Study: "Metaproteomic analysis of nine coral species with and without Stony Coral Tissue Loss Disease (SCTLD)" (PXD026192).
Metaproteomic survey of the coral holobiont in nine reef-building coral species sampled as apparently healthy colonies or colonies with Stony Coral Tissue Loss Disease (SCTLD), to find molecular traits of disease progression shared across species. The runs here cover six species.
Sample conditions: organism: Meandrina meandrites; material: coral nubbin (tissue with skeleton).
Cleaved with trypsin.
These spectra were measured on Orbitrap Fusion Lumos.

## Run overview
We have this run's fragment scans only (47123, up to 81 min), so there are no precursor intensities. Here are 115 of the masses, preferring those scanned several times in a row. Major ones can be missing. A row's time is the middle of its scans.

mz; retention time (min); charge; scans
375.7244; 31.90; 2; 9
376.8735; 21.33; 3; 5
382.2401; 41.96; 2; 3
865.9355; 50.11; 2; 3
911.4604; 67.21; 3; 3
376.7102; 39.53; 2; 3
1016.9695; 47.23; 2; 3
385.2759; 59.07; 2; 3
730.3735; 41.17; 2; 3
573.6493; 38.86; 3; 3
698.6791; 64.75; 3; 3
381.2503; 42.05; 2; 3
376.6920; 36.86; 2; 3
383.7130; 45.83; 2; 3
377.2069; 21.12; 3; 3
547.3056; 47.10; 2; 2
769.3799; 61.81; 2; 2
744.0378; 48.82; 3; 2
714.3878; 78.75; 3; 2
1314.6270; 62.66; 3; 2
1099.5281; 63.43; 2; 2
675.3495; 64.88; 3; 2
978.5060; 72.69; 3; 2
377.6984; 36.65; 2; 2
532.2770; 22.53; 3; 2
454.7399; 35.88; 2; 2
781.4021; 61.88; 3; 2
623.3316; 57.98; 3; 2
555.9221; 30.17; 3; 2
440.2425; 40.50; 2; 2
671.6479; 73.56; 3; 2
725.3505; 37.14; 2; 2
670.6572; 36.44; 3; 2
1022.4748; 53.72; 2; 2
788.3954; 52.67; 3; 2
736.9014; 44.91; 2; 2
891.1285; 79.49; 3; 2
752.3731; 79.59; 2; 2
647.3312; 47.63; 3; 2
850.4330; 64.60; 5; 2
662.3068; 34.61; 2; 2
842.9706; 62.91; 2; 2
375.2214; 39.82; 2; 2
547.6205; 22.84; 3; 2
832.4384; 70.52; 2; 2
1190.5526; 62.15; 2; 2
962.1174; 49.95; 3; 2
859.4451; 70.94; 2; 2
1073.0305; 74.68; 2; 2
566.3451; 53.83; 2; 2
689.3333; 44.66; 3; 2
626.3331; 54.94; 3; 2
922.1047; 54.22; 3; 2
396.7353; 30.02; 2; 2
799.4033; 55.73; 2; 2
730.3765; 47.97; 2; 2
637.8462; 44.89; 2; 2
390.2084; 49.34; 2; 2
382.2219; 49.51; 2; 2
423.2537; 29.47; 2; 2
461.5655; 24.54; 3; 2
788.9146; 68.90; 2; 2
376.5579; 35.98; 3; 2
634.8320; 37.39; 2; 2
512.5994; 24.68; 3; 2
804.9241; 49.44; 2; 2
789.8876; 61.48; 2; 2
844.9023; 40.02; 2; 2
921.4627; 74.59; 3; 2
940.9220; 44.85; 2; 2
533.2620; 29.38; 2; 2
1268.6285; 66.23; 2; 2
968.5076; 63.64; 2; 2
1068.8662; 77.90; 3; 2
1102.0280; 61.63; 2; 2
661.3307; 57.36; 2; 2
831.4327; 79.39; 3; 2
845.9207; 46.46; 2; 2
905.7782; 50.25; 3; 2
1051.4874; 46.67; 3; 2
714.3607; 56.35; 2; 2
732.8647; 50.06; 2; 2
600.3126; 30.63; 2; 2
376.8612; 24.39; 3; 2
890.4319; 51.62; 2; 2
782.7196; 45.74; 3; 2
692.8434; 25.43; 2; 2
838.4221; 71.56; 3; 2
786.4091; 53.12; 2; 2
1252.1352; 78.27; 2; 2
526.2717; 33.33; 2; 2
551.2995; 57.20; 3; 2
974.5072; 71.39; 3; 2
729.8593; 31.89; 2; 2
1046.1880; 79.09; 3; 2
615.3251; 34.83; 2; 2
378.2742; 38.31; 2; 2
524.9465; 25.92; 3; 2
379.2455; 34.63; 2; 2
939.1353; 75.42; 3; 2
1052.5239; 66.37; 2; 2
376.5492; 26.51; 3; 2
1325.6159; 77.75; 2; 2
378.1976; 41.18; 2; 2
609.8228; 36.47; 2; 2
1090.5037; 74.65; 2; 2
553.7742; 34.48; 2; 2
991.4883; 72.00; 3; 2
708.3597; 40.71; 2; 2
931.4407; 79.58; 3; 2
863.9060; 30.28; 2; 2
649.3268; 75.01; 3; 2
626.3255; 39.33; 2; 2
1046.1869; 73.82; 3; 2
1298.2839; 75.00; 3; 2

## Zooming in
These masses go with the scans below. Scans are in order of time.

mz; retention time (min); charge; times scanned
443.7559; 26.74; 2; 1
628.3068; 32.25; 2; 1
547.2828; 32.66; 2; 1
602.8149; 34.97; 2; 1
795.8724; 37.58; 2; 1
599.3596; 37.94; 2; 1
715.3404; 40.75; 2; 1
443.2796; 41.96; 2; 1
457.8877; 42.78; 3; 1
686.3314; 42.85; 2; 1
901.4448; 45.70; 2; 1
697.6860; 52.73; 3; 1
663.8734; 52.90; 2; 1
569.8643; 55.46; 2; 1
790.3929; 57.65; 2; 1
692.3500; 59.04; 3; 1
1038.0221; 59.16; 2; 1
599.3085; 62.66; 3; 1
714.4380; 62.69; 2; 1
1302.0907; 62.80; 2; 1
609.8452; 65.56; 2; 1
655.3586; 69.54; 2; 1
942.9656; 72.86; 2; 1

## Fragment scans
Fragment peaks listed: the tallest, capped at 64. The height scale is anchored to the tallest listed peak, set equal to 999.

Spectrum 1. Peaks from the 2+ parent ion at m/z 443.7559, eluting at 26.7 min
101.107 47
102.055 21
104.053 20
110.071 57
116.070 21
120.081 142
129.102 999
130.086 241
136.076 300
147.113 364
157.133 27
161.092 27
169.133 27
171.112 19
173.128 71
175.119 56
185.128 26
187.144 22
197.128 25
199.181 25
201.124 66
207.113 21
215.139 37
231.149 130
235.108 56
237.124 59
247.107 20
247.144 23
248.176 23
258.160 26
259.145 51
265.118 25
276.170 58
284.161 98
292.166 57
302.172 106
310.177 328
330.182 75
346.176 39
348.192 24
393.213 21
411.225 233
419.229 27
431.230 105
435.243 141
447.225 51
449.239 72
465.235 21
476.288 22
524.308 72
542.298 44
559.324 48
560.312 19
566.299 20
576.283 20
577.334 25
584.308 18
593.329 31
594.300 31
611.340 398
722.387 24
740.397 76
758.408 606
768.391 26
Possible identities:
1. KAYTLYK	about even, 60%
2. KAYLTYK	less likely, 35%
Interpreted peaks, assuming the first: 101.107 a1; 129.102 y1-18; 130.086 y1-17; 136.076 imm(Y); 147.113 y1; 292.166 y2-18; 310.177 y2; 346.176 b3-17; 435.243 precursor-17^2; 447.225 b4-17; 449.239 AYTL internal; 524.308 y4; 559.324 b5-18; 560.312 b5-17; 577.334 b5; 722.387 b6-18; 740.397 b6; 758.408 y6

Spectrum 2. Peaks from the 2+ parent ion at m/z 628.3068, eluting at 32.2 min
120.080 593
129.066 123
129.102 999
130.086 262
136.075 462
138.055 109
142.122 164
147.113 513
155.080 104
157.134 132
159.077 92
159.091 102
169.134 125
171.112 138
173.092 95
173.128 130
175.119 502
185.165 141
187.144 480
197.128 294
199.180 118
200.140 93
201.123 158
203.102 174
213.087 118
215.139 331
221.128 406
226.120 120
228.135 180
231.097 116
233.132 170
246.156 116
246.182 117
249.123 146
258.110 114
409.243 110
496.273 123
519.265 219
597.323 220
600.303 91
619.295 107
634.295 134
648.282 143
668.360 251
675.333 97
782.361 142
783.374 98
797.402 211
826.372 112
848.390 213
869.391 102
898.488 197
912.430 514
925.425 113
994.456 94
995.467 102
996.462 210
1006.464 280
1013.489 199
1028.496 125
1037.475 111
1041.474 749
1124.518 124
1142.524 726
Possible identities:
1. ITEDEATSYVK	almost certain, 99%
Interpreted peaks: 129.102 y1-18; 130.086 y1-17; 136.075 imm(Y); 147.113 y1; 155.080 AT-18 internal; 173.092 AT internal; 187.144 a2; 197.128 b2-18; 203.102 TE-28 internal; 213.087 TE-18 internal; 215.139 b2; 231.097 TE internal; 246.182 y2; 409.243 y3; 496.273 y4; 597.323 y5; 619.295 precursor-18^2; 668.360 y6; 797.402 y7; 912.430 y8; 1041.474 y9; 1124.518 y10-18; 1142.524 y10

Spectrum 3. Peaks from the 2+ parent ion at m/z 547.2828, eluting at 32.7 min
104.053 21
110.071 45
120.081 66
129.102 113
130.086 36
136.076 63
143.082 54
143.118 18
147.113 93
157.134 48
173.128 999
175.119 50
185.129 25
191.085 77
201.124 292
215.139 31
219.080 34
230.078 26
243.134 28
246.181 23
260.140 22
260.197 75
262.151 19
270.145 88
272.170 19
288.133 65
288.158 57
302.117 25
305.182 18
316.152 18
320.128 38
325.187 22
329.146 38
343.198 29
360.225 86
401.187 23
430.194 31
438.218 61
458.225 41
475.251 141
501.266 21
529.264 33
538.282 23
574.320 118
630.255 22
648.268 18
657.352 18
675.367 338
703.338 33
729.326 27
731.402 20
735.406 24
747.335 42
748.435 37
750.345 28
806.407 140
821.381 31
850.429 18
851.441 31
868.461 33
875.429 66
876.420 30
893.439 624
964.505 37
Possible identities: no confident match

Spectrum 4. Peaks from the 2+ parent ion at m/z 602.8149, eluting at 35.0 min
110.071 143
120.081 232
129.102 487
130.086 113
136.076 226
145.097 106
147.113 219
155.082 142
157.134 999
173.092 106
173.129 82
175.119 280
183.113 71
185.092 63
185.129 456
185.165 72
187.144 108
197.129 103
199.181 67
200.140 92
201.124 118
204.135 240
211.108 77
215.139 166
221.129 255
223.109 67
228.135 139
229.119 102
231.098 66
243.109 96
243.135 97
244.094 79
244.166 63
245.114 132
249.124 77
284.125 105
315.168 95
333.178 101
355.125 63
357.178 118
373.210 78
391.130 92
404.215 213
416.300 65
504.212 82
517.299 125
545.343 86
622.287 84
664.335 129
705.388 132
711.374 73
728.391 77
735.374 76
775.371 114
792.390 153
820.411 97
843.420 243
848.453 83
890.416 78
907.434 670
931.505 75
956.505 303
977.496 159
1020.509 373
Possible identities:
1. AILDQM(ox)IAEGK	almost certain, 99%
Interpreted peaks: 129.102 y1-18; 130.086 y1-17; 147.113 y1; 157.134 a2; 185.129 b2; 204.135 y2; 315.168 y3-18; 333.178 y3; 357.178 LDQ internal; 391.130 DQM(ox) internal; 404.215 y4; 504.212 LDQM(ox) internal; 517.299 y5; 664.335 y6; 728.391 y7-64; 775.371 y7-17; 792.390 y7; 843.420 y8-64; 956.505 y9-64; 1020.509 y9

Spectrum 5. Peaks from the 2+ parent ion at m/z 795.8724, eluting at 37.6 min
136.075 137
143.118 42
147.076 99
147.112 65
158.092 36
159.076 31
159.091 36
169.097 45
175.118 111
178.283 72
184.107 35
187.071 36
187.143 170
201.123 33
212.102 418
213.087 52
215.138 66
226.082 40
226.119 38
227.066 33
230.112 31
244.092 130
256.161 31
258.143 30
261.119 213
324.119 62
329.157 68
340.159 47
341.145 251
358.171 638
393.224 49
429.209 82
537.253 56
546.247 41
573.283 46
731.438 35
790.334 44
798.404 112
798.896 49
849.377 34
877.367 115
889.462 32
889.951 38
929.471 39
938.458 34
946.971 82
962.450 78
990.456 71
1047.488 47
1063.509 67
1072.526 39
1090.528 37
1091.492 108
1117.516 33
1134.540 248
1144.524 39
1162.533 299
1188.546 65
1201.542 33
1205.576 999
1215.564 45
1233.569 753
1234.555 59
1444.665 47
Possible identities:
1. RGDLMGC(cam)SITAAPNQ	almost certain, 99%
Interpreted peaks: 147.076 y1; 169.097 AP internal; 184.107 PN-28 internal; 187.143 IT-28 internal; 201.123 SI internal; 212.102 PN internal; 215.138 IT internal; 244.092 y2-17; 261.119 y2; 329.157 b3; 340.159 y3-18; 341.145 y3-17; 358.171 y3; 429.209 y4; 537.253 b10-18^2; 546.247 b10^2; 573.283 b5; 790.334 b7; 877.367 b8; 962.450 a9; 990.456 b9; 1091.492 b10; 1134.540 a11; 1144.524 b11-18; 1162.533 b11; 1205.576 a12; 1215.564 b12-18; 1233.569 b12; 1444.665 b14

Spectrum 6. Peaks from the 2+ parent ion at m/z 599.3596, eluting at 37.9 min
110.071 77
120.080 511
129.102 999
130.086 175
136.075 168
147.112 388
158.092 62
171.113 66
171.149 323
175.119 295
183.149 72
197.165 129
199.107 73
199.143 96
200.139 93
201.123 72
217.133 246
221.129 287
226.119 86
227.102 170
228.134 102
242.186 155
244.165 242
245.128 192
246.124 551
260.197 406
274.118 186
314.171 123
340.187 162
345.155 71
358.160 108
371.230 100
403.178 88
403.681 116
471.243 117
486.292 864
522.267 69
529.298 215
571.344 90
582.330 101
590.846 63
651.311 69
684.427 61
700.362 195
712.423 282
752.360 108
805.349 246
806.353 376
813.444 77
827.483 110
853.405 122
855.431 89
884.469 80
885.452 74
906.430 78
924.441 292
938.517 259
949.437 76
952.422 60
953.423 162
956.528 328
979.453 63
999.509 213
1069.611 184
Possible identities:
1. KLEPHPHVIK	highly likely, 95%
Interpreted peaks: 110.071 imm(H); 129.102 y1-18; 130.086 y1-17; 147.112 y1; 242.186 b2; 260.197 y2; 371.230 b3; 590.846 precursor-17^2; 827.483 y7; 938.517 b8; 956.528 y8; 1069.611 y9

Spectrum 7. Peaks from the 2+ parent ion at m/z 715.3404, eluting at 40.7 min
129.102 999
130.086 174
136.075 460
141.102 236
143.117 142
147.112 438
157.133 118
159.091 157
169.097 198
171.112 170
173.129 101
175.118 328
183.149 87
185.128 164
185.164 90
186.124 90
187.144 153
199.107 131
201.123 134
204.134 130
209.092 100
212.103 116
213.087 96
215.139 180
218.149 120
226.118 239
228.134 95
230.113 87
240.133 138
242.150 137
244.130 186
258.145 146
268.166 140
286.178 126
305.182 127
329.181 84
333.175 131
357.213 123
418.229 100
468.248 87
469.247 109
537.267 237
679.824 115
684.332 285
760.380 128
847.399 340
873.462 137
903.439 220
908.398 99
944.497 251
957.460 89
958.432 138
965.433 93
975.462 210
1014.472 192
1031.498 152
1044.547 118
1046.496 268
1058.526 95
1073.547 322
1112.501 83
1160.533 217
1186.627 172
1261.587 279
Possible identities:
1. APTNAQYFGFGEK	almost certain, 99%
Interpreted peaks: 129.102 y1-18; 130.086 y1-17; 136.075 imm(Y); 141.102 a2; 147.112 y1; 169.097 b2; 242.150 a3; 258.145 y2-18; 333.175 y3; 537.267 y5; 679.824 y12^2; 684.332 y6; 847.399 y7; 957.460 y8-18; 958.432 y8-17; 975.462 y8; 1046.496 y9; 1160.533 y10; 1261.587 y11

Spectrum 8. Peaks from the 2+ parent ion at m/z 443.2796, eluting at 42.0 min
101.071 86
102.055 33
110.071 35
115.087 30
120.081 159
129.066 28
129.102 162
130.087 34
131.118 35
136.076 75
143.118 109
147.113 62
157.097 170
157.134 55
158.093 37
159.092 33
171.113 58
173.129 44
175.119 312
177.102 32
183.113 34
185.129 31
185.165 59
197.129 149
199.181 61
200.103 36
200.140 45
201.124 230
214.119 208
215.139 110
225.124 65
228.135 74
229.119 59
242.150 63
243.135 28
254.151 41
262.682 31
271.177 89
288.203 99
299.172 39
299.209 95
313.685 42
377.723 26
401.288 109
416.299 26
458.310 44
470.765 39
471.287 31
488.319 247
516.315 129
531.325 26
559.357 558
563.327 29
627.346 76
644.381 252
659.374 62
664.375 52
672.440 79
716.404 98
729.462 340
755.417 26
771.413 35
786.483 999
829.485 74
Possible identities:
1. VGGLASLIR	almost certain, 99%
Interpreted peaks: 129.102 a2; 143.118 GL-28 internal; 157.097 b2; 157.134 LA-28 internal; 158.093 y1-17; 171.113 GL internal; 173.129 SL-28 internal; 175.119 y1; 183.113 SL-18 internal; 185.129 LA internal; 201.124 SL internal; 214.119 b3; 228.135 GGL internal; 242.150 GLA internal; 271.177 y2-17; 288.203 y2; 299.172 GGLA internal; 401.288 y3; 488.319 y4; 559.357 y5; 672.440 y6; 729.462 y7; 786.483 y8

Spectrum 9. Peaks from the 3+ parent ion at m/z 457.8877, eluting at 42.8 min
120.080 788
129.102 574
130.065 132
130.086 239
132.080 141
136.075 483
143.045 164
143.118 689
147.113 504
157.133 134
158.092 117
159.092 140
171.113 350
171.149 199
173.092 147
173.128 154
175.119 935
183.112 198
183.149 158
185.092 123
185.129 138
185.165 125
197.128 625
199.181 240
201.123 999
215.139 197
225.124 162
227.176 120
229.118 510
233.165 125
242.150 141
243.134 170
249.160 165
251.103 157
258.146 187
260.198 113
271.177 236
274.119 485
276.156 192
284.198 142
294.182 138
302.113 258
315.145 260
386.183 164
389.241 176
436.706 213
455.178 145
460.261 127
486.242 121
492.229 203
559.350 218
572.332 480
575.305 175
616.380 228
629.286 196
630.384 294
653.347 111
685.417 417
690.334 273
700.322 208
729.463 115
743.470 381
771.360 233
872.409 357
Possible identities:
1. DWVVTAAHCVDR	almost certain, 99%
Interpreted peaks: 158.092 y1-17; 159.092 imm(W); 175.119 y1; 274.119 a2; 302.113 b2; 315.145 y5^2; 386.183 y7^2; 436.706 y8^2; 486.242 y9^2; 492.229 y4; 629.286 y5; 700.322 y6; 771.360 y7; 872.409 y8

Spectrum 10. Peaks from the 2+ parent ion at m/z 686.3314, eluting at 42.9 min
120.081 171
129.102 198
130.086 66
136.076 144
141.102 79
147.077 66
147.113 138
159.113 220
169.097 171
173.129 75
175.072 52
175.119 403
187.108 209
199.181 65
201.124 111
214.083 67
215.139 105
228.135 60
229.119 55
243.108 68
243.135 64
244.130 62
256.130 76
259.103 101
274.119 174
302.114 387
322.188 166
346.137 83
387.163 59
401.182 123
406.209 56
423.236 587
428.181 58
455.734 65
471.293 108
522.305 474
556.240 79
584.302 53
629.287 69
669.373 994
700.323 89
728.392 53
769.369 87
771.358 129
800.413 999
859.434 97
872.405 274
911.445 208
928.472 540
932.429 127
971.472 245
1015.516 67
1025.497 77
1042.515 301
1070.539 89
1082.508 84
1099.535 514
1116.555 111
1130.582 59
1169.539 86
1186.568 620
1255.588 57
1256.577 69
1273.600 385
Same neutral mass as scan 9, at another charge and at about the same time. Recurring here: scan 9's b2, y1, y5, y6, y7 and y8.
Possible identities:
1. DWVVTAAHCVDR	almost certain, 99%
Interpreted peaks: 175.119 y1; 274.119 a2; 302.114 b2; 401.182 b3; 629.287 y5; 700.323 y6; 771.358 y7; 872.405 y8; 971.472 y9; 1070.539 y10; 1082.508 b10

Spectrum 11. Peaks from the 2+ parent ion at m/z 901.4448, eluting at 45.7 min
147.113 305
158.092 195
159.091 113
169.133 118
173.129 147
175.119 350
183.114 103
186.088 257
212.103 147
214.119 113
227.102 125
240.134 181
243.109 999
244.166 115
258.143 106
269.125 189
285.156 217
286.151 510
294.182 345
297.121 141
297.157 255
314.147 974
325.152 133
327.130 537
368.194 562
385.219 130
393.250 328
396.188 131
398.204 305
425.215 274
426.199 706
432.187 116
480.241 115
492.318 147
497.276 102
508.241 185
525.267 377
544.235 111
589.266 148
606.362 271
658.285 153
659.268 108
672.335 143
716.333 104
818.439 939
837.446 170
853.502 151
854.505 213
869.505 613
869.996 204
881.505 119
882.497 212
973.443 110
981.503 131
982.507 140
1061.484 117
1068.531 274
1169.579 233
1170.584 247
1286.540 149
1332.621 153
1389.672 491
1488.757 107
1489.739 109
Possible identities:
1. GANAVGYTSYPDNVVFK	almost certain, 99%
Interpreted peaks: 147.113 y1; 243.109 b3; 285.156 NAV internal; 286.151 a4; 294.182 y2; 297.121 b4-17; 314.147 b4; 327.130 PDN internal; 393.250 y3; 396.188 b5-17; 426.199 PDNV internal; 492.318 y4; 525.267 PDNVV internal; 606.362 y5; 672.335 PDNVVF internal; 716.333 b8-18; 818.439 y7; 981.503 y8; 982.507 y8 isotope; 1068.531 y9; 1169.579 y10; 1170.584 y10 isotope; 1389.672 y12

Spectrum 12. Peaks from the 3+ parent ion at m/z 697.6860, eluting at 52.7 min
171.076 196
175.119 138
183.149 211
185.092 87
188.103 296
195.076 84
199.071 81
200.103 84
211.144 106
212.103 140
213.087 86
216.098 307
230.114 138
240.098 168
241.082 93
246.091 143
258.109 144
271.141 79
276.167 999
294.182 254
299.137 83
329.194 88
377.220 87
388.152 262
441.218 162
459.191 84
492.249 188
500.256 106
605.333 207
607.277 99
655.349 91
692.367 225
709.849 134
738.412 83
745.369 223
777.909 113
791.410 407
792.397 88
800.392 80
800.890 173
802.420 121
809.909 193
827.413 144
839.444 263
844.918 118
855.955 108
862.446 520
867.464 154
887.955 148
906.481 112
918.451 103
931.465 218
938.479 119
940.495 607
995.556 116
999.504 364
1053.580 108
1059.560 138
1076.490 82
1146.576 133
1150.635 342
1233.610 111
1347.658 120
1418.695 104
Possible identities: no confident match

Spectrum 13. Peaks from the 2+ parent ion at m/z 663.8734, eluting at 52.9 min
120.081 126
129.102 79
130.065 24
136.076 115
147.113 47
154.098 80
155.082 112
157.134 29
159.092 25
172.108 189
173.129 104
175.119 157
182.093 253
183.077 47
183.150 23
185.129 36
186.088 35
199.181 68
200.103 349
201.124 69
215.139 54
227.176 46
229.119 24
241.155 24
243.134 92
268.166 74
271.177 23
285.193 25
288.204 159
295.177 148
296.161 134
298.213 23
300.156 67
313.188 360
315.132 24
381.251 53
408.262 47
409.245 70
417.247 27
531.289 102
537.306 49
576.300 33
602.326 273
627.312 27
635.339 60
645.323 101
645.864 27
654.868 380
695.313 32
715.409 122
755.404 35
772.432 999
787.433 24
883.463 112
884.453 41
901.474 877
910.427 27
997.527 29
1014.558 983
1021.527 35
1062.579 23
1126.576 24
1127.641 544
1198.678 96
Possible identities:
1. QAILEGLANELR	almost certain, 99%
Interpreted peaks: 157.134 AI-28 internal; 172.108 a2; 175.119 y1; 182.093 b2-18; 183.077 b2-17; 185.129 AI internal; 186.088 AN internal; 199.181 IL-28 internal; 200.103 b2; 215.139 LE-28 internal; 227.176 IL internal; 243.134 LE internal; 271.177 y2-17; 285.193 a3; 288.204 y2; 295.177 b3-18; 296.161 b3-17; 298.213 AIL internal; 300.156 LEG internal; 313.188 b3; 315.132 ANE internal; 408.262 b4-18; 409.245 b4-17; 417.247 y3; 531.289 y4; 537.306 b5-18; 602.326 y5; 654.868 precursor-18^2; 715.409 y6; 755.404 y7-17; 772.432 y7; 883.463 y8-18; 884.453 y8-17; 901.474 y8; 997.527 y9-17; 1014.558 y9; 1021.527 b10-18; 1127.641 y10; 1198.678 y11

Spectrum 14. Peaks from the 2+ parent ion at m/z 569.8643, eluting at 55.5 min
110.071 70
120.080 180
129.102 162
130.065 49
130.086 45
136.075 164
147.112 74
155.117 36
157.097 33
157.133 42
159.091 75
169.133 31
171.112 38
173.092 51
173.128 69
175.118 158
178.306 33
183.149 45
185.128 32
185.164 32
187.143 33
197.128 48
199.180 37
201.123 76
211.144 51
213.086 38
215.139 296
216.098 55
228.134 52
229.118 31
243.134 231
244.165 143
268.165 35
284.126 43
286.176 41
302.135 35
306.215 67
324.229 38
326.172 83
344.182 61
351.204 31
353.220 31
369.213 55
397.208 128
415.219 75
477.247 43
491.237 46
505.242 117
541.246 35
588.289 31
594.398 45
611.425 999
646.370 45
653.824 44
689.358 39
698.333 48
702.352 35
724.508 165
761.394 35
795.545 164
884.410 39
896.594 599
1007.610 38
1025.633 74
Possible identities:
1. LETAIPLLLR	almost certain, 99%
Interpreted peaks: 157.133 AI-28 internal; 173.092 TA internal; 175.118 y1; 183.149 IP-28 internal; 185.128 AI internal; 211.144 IP internal; 215.139 a2; 243.134 b2; 268.165 TAI-18 internal; 284.126 ETA-18 internal; 286.176 TAI internal; 302.135 ETA internal; 306.215 y5^2; 324.229 IPL internal; 326.172 b3-18; 344.182 b3; 397.208 b4-18; 415.219 b4; 594.398 y5-17; 611.425 y5; 724.508 y6; 795.545 y7; 896.594 y8; 1025.633 y9

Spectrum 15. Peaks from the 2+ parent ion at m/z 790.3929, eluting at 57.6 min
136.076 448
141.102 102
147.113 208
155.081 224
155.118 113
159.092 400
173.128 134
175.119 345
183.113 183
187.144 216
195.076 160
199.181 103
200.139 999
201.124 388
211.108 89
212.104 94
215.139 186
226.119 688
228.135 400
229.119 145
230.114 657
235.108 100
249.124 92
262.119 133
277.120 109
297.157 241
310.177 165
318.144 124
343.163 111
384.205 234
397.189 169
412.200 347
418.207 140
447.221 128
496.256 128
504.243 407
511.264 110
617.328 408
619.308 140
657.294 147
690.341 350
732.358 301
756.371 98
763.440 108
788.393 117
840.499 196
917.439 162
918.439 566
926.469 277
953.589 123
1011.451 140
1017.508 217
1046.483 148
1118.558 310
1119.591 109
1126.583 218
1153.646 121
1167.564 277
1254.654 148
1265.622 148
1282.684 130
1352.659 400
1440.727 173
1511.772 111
Possible identities:
1. NISFTVWDIGGQDK	almost certain, 99%
Interpreted peaks: 147.113 y1; 159.092 imm(W); 200.139 a2; 211.108 b2-17; 228.135 b2; 297.157 b3-18; 343.163 DIGG internal; 447.221 y4; 504.243 y5; 617.328 y6; 732.358 y7; 918.439 y8; 1017.508 y9; 1118.558 y10; 1265.622 y11; 1352.659 y12

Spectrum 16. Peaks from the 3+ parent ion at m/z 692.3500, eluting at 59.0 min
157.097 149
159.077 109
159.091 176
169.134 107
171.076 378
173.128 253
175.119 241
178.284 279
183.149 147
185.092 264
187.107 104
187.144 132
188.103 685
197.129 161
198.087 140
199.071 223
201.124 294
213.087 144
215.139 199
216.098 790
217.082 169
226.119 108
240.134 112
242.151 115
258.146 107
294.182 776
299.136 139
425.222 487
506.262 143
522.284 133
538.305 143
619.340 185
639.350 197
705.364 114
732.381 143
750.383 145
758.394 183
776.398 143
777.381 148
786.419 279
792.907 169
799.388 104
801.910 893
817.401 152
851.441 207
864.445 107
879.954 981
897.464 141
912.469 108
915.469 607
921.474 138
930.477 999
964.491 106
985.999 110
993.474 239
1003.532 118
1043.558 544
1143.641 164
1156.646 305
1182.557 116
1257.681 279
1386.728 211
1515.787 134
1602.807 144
Possible identities: unassigned

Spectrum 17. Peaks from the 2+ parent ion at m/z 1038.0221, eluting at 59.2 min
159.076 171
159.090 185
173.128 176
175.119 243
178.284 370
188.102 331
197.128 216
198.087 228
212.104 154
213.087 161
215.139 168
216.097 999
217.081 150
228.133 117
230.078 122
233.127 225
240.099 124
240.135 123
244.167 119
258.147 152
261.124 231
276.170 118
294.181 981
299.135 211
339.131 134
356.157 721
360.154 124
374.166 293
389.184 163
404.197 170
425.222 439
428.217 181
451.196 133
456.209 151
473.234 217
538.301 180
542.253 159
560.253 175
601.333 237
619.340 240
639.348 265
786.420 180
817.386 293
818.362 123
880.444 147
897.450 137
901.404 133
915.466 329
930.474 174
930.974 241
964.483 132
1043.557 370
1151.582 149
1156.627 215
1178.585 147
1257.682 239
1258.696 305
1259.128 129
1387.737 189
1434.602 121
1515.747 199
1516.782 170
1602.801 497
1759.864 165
Possible identities:
1. NTTGVSED(me)TLKEFTIMFK	about even, 60%
2. NTTGVSE(me)DTLKEFTIMFK	less likely, 25%
Interpreted peaks, assuming the first: 159.076 TG internal; 188.102 a2; 197.128 TL-18 internal; 198.087 b2-18; 215.139 TL internal; 216.097 b2; 217.081 SE internal; 276.170 y2-18; 294.181 y2; 299.135 b3-18; 356.157 b4-18; 374.166 b4; 425.222 y3; 456.209 b5-17; 473.234 b5; 538.301 y4; 542.253 b6-18; 639.348 y5; 786.420 y6; 817.386 b15-17^2; 818.362 b8; 897.450 y7-18; 901.404 b9-18; 915.466 y7; 930.474 y16^2; 930.974 y16^2 isotope; 1043.557 y8; 1156.627 y9; 1257.682 y10; 1258.696 y10 isotope; 1515.747 y12; 1602.801 y13

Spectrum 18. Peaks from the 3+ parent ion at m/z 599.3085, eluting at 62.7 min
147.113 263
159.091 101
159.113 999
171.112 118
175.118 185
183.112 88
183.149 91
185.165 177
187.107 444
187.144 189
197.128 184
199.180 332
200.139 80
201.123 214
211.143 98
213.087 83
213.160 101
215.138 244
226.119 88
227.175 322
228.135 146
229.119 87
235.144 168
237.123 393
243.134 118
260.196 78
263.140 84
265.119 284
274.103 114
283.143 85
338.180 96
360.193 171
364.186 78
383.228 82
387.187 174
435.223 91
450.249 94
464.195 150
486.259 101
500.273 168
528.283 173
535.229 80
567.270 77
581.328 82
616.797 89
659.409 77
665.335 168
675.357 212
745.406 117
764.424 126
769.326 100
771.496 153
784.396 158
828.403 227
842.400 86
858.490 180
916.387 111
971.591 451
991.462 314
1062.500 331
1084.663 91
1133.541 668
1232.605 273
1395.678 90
Possible identities:
1. SVITYVAAYYHYFAK	almost certain, 99%
Interpreted peaks: 147.113 y1; 159.113 a2; 183.112 y3^2; 187.107 b2; 200.139 y2-18; 201.123 y2-17; 364.186 TYV internal; 383.228 b4-18; 435.223 TYVA internal; 528.283 y4; 535.229 AYYH internal; 567.270 y9^2; 616.797 y10^2; 665.335 y5; 828.403 y6; 991.462 y7; 1062.500 y8; 1133.541 y9; 1232.605 y10; 1395.678 y11

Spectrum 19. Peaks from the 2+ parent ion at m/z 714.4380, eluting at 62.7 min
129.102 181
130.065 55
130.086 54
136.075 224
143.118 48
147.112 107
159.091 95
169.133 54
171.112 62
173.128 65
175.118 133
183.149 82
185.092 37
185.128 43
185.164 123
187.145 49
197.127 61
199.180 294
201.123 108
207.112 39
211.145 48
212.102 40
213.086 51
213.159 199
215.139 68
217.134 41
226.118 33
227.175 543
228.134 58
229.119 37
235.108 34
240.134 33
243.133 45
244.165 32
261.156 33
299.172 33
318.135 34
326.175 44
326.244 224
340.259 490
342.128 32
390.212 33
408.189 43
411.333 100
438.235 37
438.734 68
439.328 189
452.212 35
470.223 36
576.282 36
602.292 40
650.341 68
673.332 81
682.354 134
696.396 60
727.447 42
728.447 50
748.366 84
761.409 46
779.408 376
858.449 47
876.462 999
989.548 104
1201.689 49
Possible identities:
1. IILVIPPPFYAGK	almost certain, 99%
Interpreted peaks: 129.102 y1-18; 130.086 y1-17; 136.075 imm(Y); 147.112 y1; 183.149 IP-28 internal; 185.164 LV-28 internal; 199.180 a2; 207.112 YA-28 internal; 211.145 IP internal; 213.159 LV internal; 227.175 b2; 235.108 YA internal; 326.244 ILV internal; 340.259 b3; 390.212 y7^2; 408.189 PFY internal; 411.333 a4; 438.235 y4; 438.734 y8^2; 439.328 b4; 576.282 PPFYA internal; 673.332 PPPFYA internal; 682.354 y6; 779.408 y7; 876.462 y8; 989.548 y9; 1201.689 y11

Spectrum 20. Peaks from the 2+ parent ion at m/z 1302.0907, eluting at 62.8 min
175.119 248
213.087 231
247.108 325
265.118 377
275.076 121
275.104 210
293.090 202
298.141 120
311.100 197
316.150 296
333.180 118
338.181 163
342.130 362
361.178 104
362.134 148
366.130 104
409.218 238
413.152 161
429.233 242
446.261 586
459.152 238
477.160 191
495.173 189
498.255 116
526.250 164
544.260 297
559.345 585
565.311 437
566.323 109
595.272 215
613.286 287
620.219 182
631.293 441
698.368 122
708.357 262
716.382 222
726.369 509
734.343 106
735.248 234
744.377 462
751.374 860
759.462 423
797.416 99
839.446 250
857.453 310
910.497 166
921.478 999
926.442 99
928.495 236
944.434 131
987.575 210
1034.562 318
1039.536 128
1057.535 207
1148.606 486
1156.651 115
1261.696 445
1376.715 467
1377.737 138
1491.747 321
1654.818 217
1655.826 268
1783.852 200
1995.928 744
Possible identities:
1. EYSDLPDEYDDLNLGIGEGVAYR	almost certain, 99%
Interpreted peaks: 175.119 y1; 213.087 PD internal; 265.118 a2; 275.104 b2-18; 298.141 SDL-18 internal; 316.150 SDL internal; 338.181 y2; 342.130 PDE internal; 362.134 b3-18; 366.130 YSD internal; 409.218 y3; 477.160 b4-18; 495.173 b4; 565.311 y5; 620.219 PDEYD internal; 734.343 y7-17; 735.248 PDEYDD internal; 751.374 y7; 921.478 y9; 1034.562 y10; 1148.606 y11; 1261.696 y12; 1376.715 y13; 1491.747 y14; 1654.818 y15; 1655.826 y15 isotope; 1783.852 y16; 1995.928 y18

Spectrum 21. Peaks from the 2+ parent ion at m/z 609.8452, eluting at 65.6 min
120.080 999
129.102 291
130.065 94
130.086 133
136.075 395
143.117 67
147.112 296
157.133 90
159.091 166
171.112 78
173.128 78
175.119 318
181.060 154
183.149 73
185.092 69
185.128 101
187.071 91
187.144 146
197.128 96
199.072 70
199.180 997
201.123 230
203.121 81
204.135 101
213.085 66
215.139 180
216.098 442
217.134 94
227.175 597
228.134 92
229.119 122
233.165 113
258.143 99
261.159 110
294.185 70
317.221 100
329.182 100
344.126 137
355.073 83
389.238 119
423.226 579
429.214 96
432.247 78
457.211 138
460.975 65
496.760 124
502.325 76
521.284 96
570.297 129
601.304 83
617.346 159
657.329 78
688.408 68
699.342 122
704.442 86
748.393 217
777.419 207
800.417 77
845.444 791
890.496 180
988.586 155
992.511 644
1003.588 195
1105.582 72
Possible identities:
1. LIFPMDLLEK	almost certain, 99%
Interpreted peaks: 120.080 imm(F); 129.102 y1-18; 130.086 y1-17; 147.112 y1; 199.180 a2; 201.123 DL-28 internal; 227.175 b2; 229.119 DL internal; 233.165 IF-28 internal; 258.143 y2-18; 261.159 IF internal; 344.126 PMD internal; 389.238 y3; 423.226 y7^2; 457.211 PMDL internal; 496.760 y8^2; 502.325 y4; 570.297 PMDLL internal; 617.346 y5; 699.342 b6-18; 748.393 y6; 845.444 y7; 992.511 y8; 1105.582 y9

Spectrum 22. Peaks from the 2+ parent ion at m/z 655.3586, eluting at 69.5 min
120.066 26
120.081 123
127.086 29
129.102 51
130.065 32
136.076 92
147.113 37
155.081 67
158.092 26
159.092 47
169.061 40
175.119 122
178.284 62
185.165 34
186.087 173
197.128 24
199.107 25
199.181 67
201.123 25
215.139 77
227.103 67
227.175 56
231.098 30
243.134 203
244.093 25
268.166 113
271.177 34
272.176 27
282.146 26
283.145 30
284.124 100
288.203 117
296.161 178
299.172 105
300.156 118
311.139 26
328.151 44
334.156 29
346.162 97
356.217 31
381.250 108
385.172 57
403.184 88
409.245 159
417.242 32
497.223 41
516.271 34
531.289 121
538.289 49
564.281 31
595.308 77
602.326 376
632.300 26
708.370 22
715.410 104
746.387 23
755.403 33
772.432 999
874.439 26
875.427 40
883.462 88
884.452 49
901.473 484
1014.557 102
Against scan 13, this peptide measures about 17.03 Da lighter. Recurring here: that scan's y2, y3, y4, y5, y6, y7, y8 and y9. Shifted by that mass: that scan's b3 to 296.161.
Possible identities:
1. (pyro)-QAILEGLANELR	almost certain, 99%
Interpreted peaks: 155.081 a2; 158.092 y1-17; 175.119 y1; 186.087 AN internal; 199.181 IL-28 internal; 215.139 LE-28 internal; 227.175 IL internal; 243.134 LE internal; 244.093 NE internal; 268.166 a3; 271.177 y2-17; 282.146 LEG-18 internal; 288.203 y2; 296.161 b3; 299.172 LAN internal; 300.156 LEG internal; 356.217 ILE internal; 381.250 a4; 409.245 b4; 417.242 y3; 531.289 y4; 538.289 b5; 595.308 b6; 602.326 y5; 715.410 y6; 755.403 y7-17; 772.432 y7; 883.462 y8-18; 884.452 y8-17; 901.473 y8; 1014.557 y9

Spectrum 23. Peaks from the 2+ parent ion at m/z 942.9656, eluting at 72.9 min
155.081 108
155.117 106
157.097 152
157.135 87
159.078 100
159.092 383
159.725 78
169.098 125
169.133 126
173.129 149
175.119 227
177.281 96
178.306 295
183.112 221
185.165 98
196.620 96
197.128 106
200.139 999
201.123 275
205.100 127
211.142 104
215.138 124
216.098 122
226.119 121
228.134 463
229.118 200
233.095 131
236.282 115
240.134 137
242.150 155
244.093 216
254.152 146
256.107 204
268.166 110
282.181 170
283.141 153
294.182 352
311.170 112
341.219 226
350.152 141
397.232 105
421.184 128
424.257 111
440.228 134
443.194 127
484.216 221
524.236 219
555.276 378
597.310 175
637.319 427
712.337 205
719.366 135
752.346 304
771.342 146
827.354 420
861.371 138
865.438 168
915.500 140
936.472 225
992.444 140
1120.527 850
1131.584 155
Possible identities:
1. NLLGAM(ox)FWALDLDDFK	almost certain, 99%
Interpreted peaks: 159.092 imm(W); 200.139 a2; 228.134 b2; 242.150 LGA internal; 294.182 y2; 341.219 b3; 524.236 y4; 637.319 y5; 752.346 y6; 865.438 y7; 936.472 y8

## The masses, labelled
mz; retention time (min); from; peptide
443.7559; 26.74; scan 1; KAYTLYK (uncertain)
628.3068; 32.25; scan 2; ITEDEATSYVK
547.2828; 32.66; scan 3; not assigned
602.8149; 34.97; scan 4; AILDQM(ox)IAEGK
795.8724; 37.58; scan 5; RGDLMGC(cam)SITAAPNQ
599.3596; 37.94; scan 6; KLEPHPHVIK
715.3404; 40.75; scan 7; APTNAQYFGFGEK
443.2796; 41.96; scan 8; VGGLASLIR
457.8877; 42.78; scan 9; DWVVTAAHCVDR
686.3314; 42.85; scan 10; DWVVTAAHCVDR
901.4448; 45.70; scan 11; GANAVGYTSYPDNVVFK
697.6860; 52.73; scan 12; not assigned
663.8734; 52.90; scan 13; QAILEGLANELR
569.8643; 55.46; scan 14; LETAIPLLLR
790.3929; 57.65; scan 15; NISFTVWDIGGQDK
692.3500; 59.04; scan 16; not assigned
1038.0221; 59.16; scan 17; NTTGVSED(me)TLKEFTIMFK (site uncertain)
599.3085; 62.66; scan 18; SVITYVAAYYHYFAK
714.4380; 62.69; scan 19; IILVIPPPFYAGK
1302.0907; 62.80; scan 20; EYSDLPDEYDDLNLGIGEGVAYR
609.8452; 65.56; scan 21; LIFPMDLLEK
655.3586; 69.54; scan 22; (pyro)-QAILEGLANELR
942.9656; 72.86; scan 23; NLLGAM(ox)FWALDLDDFK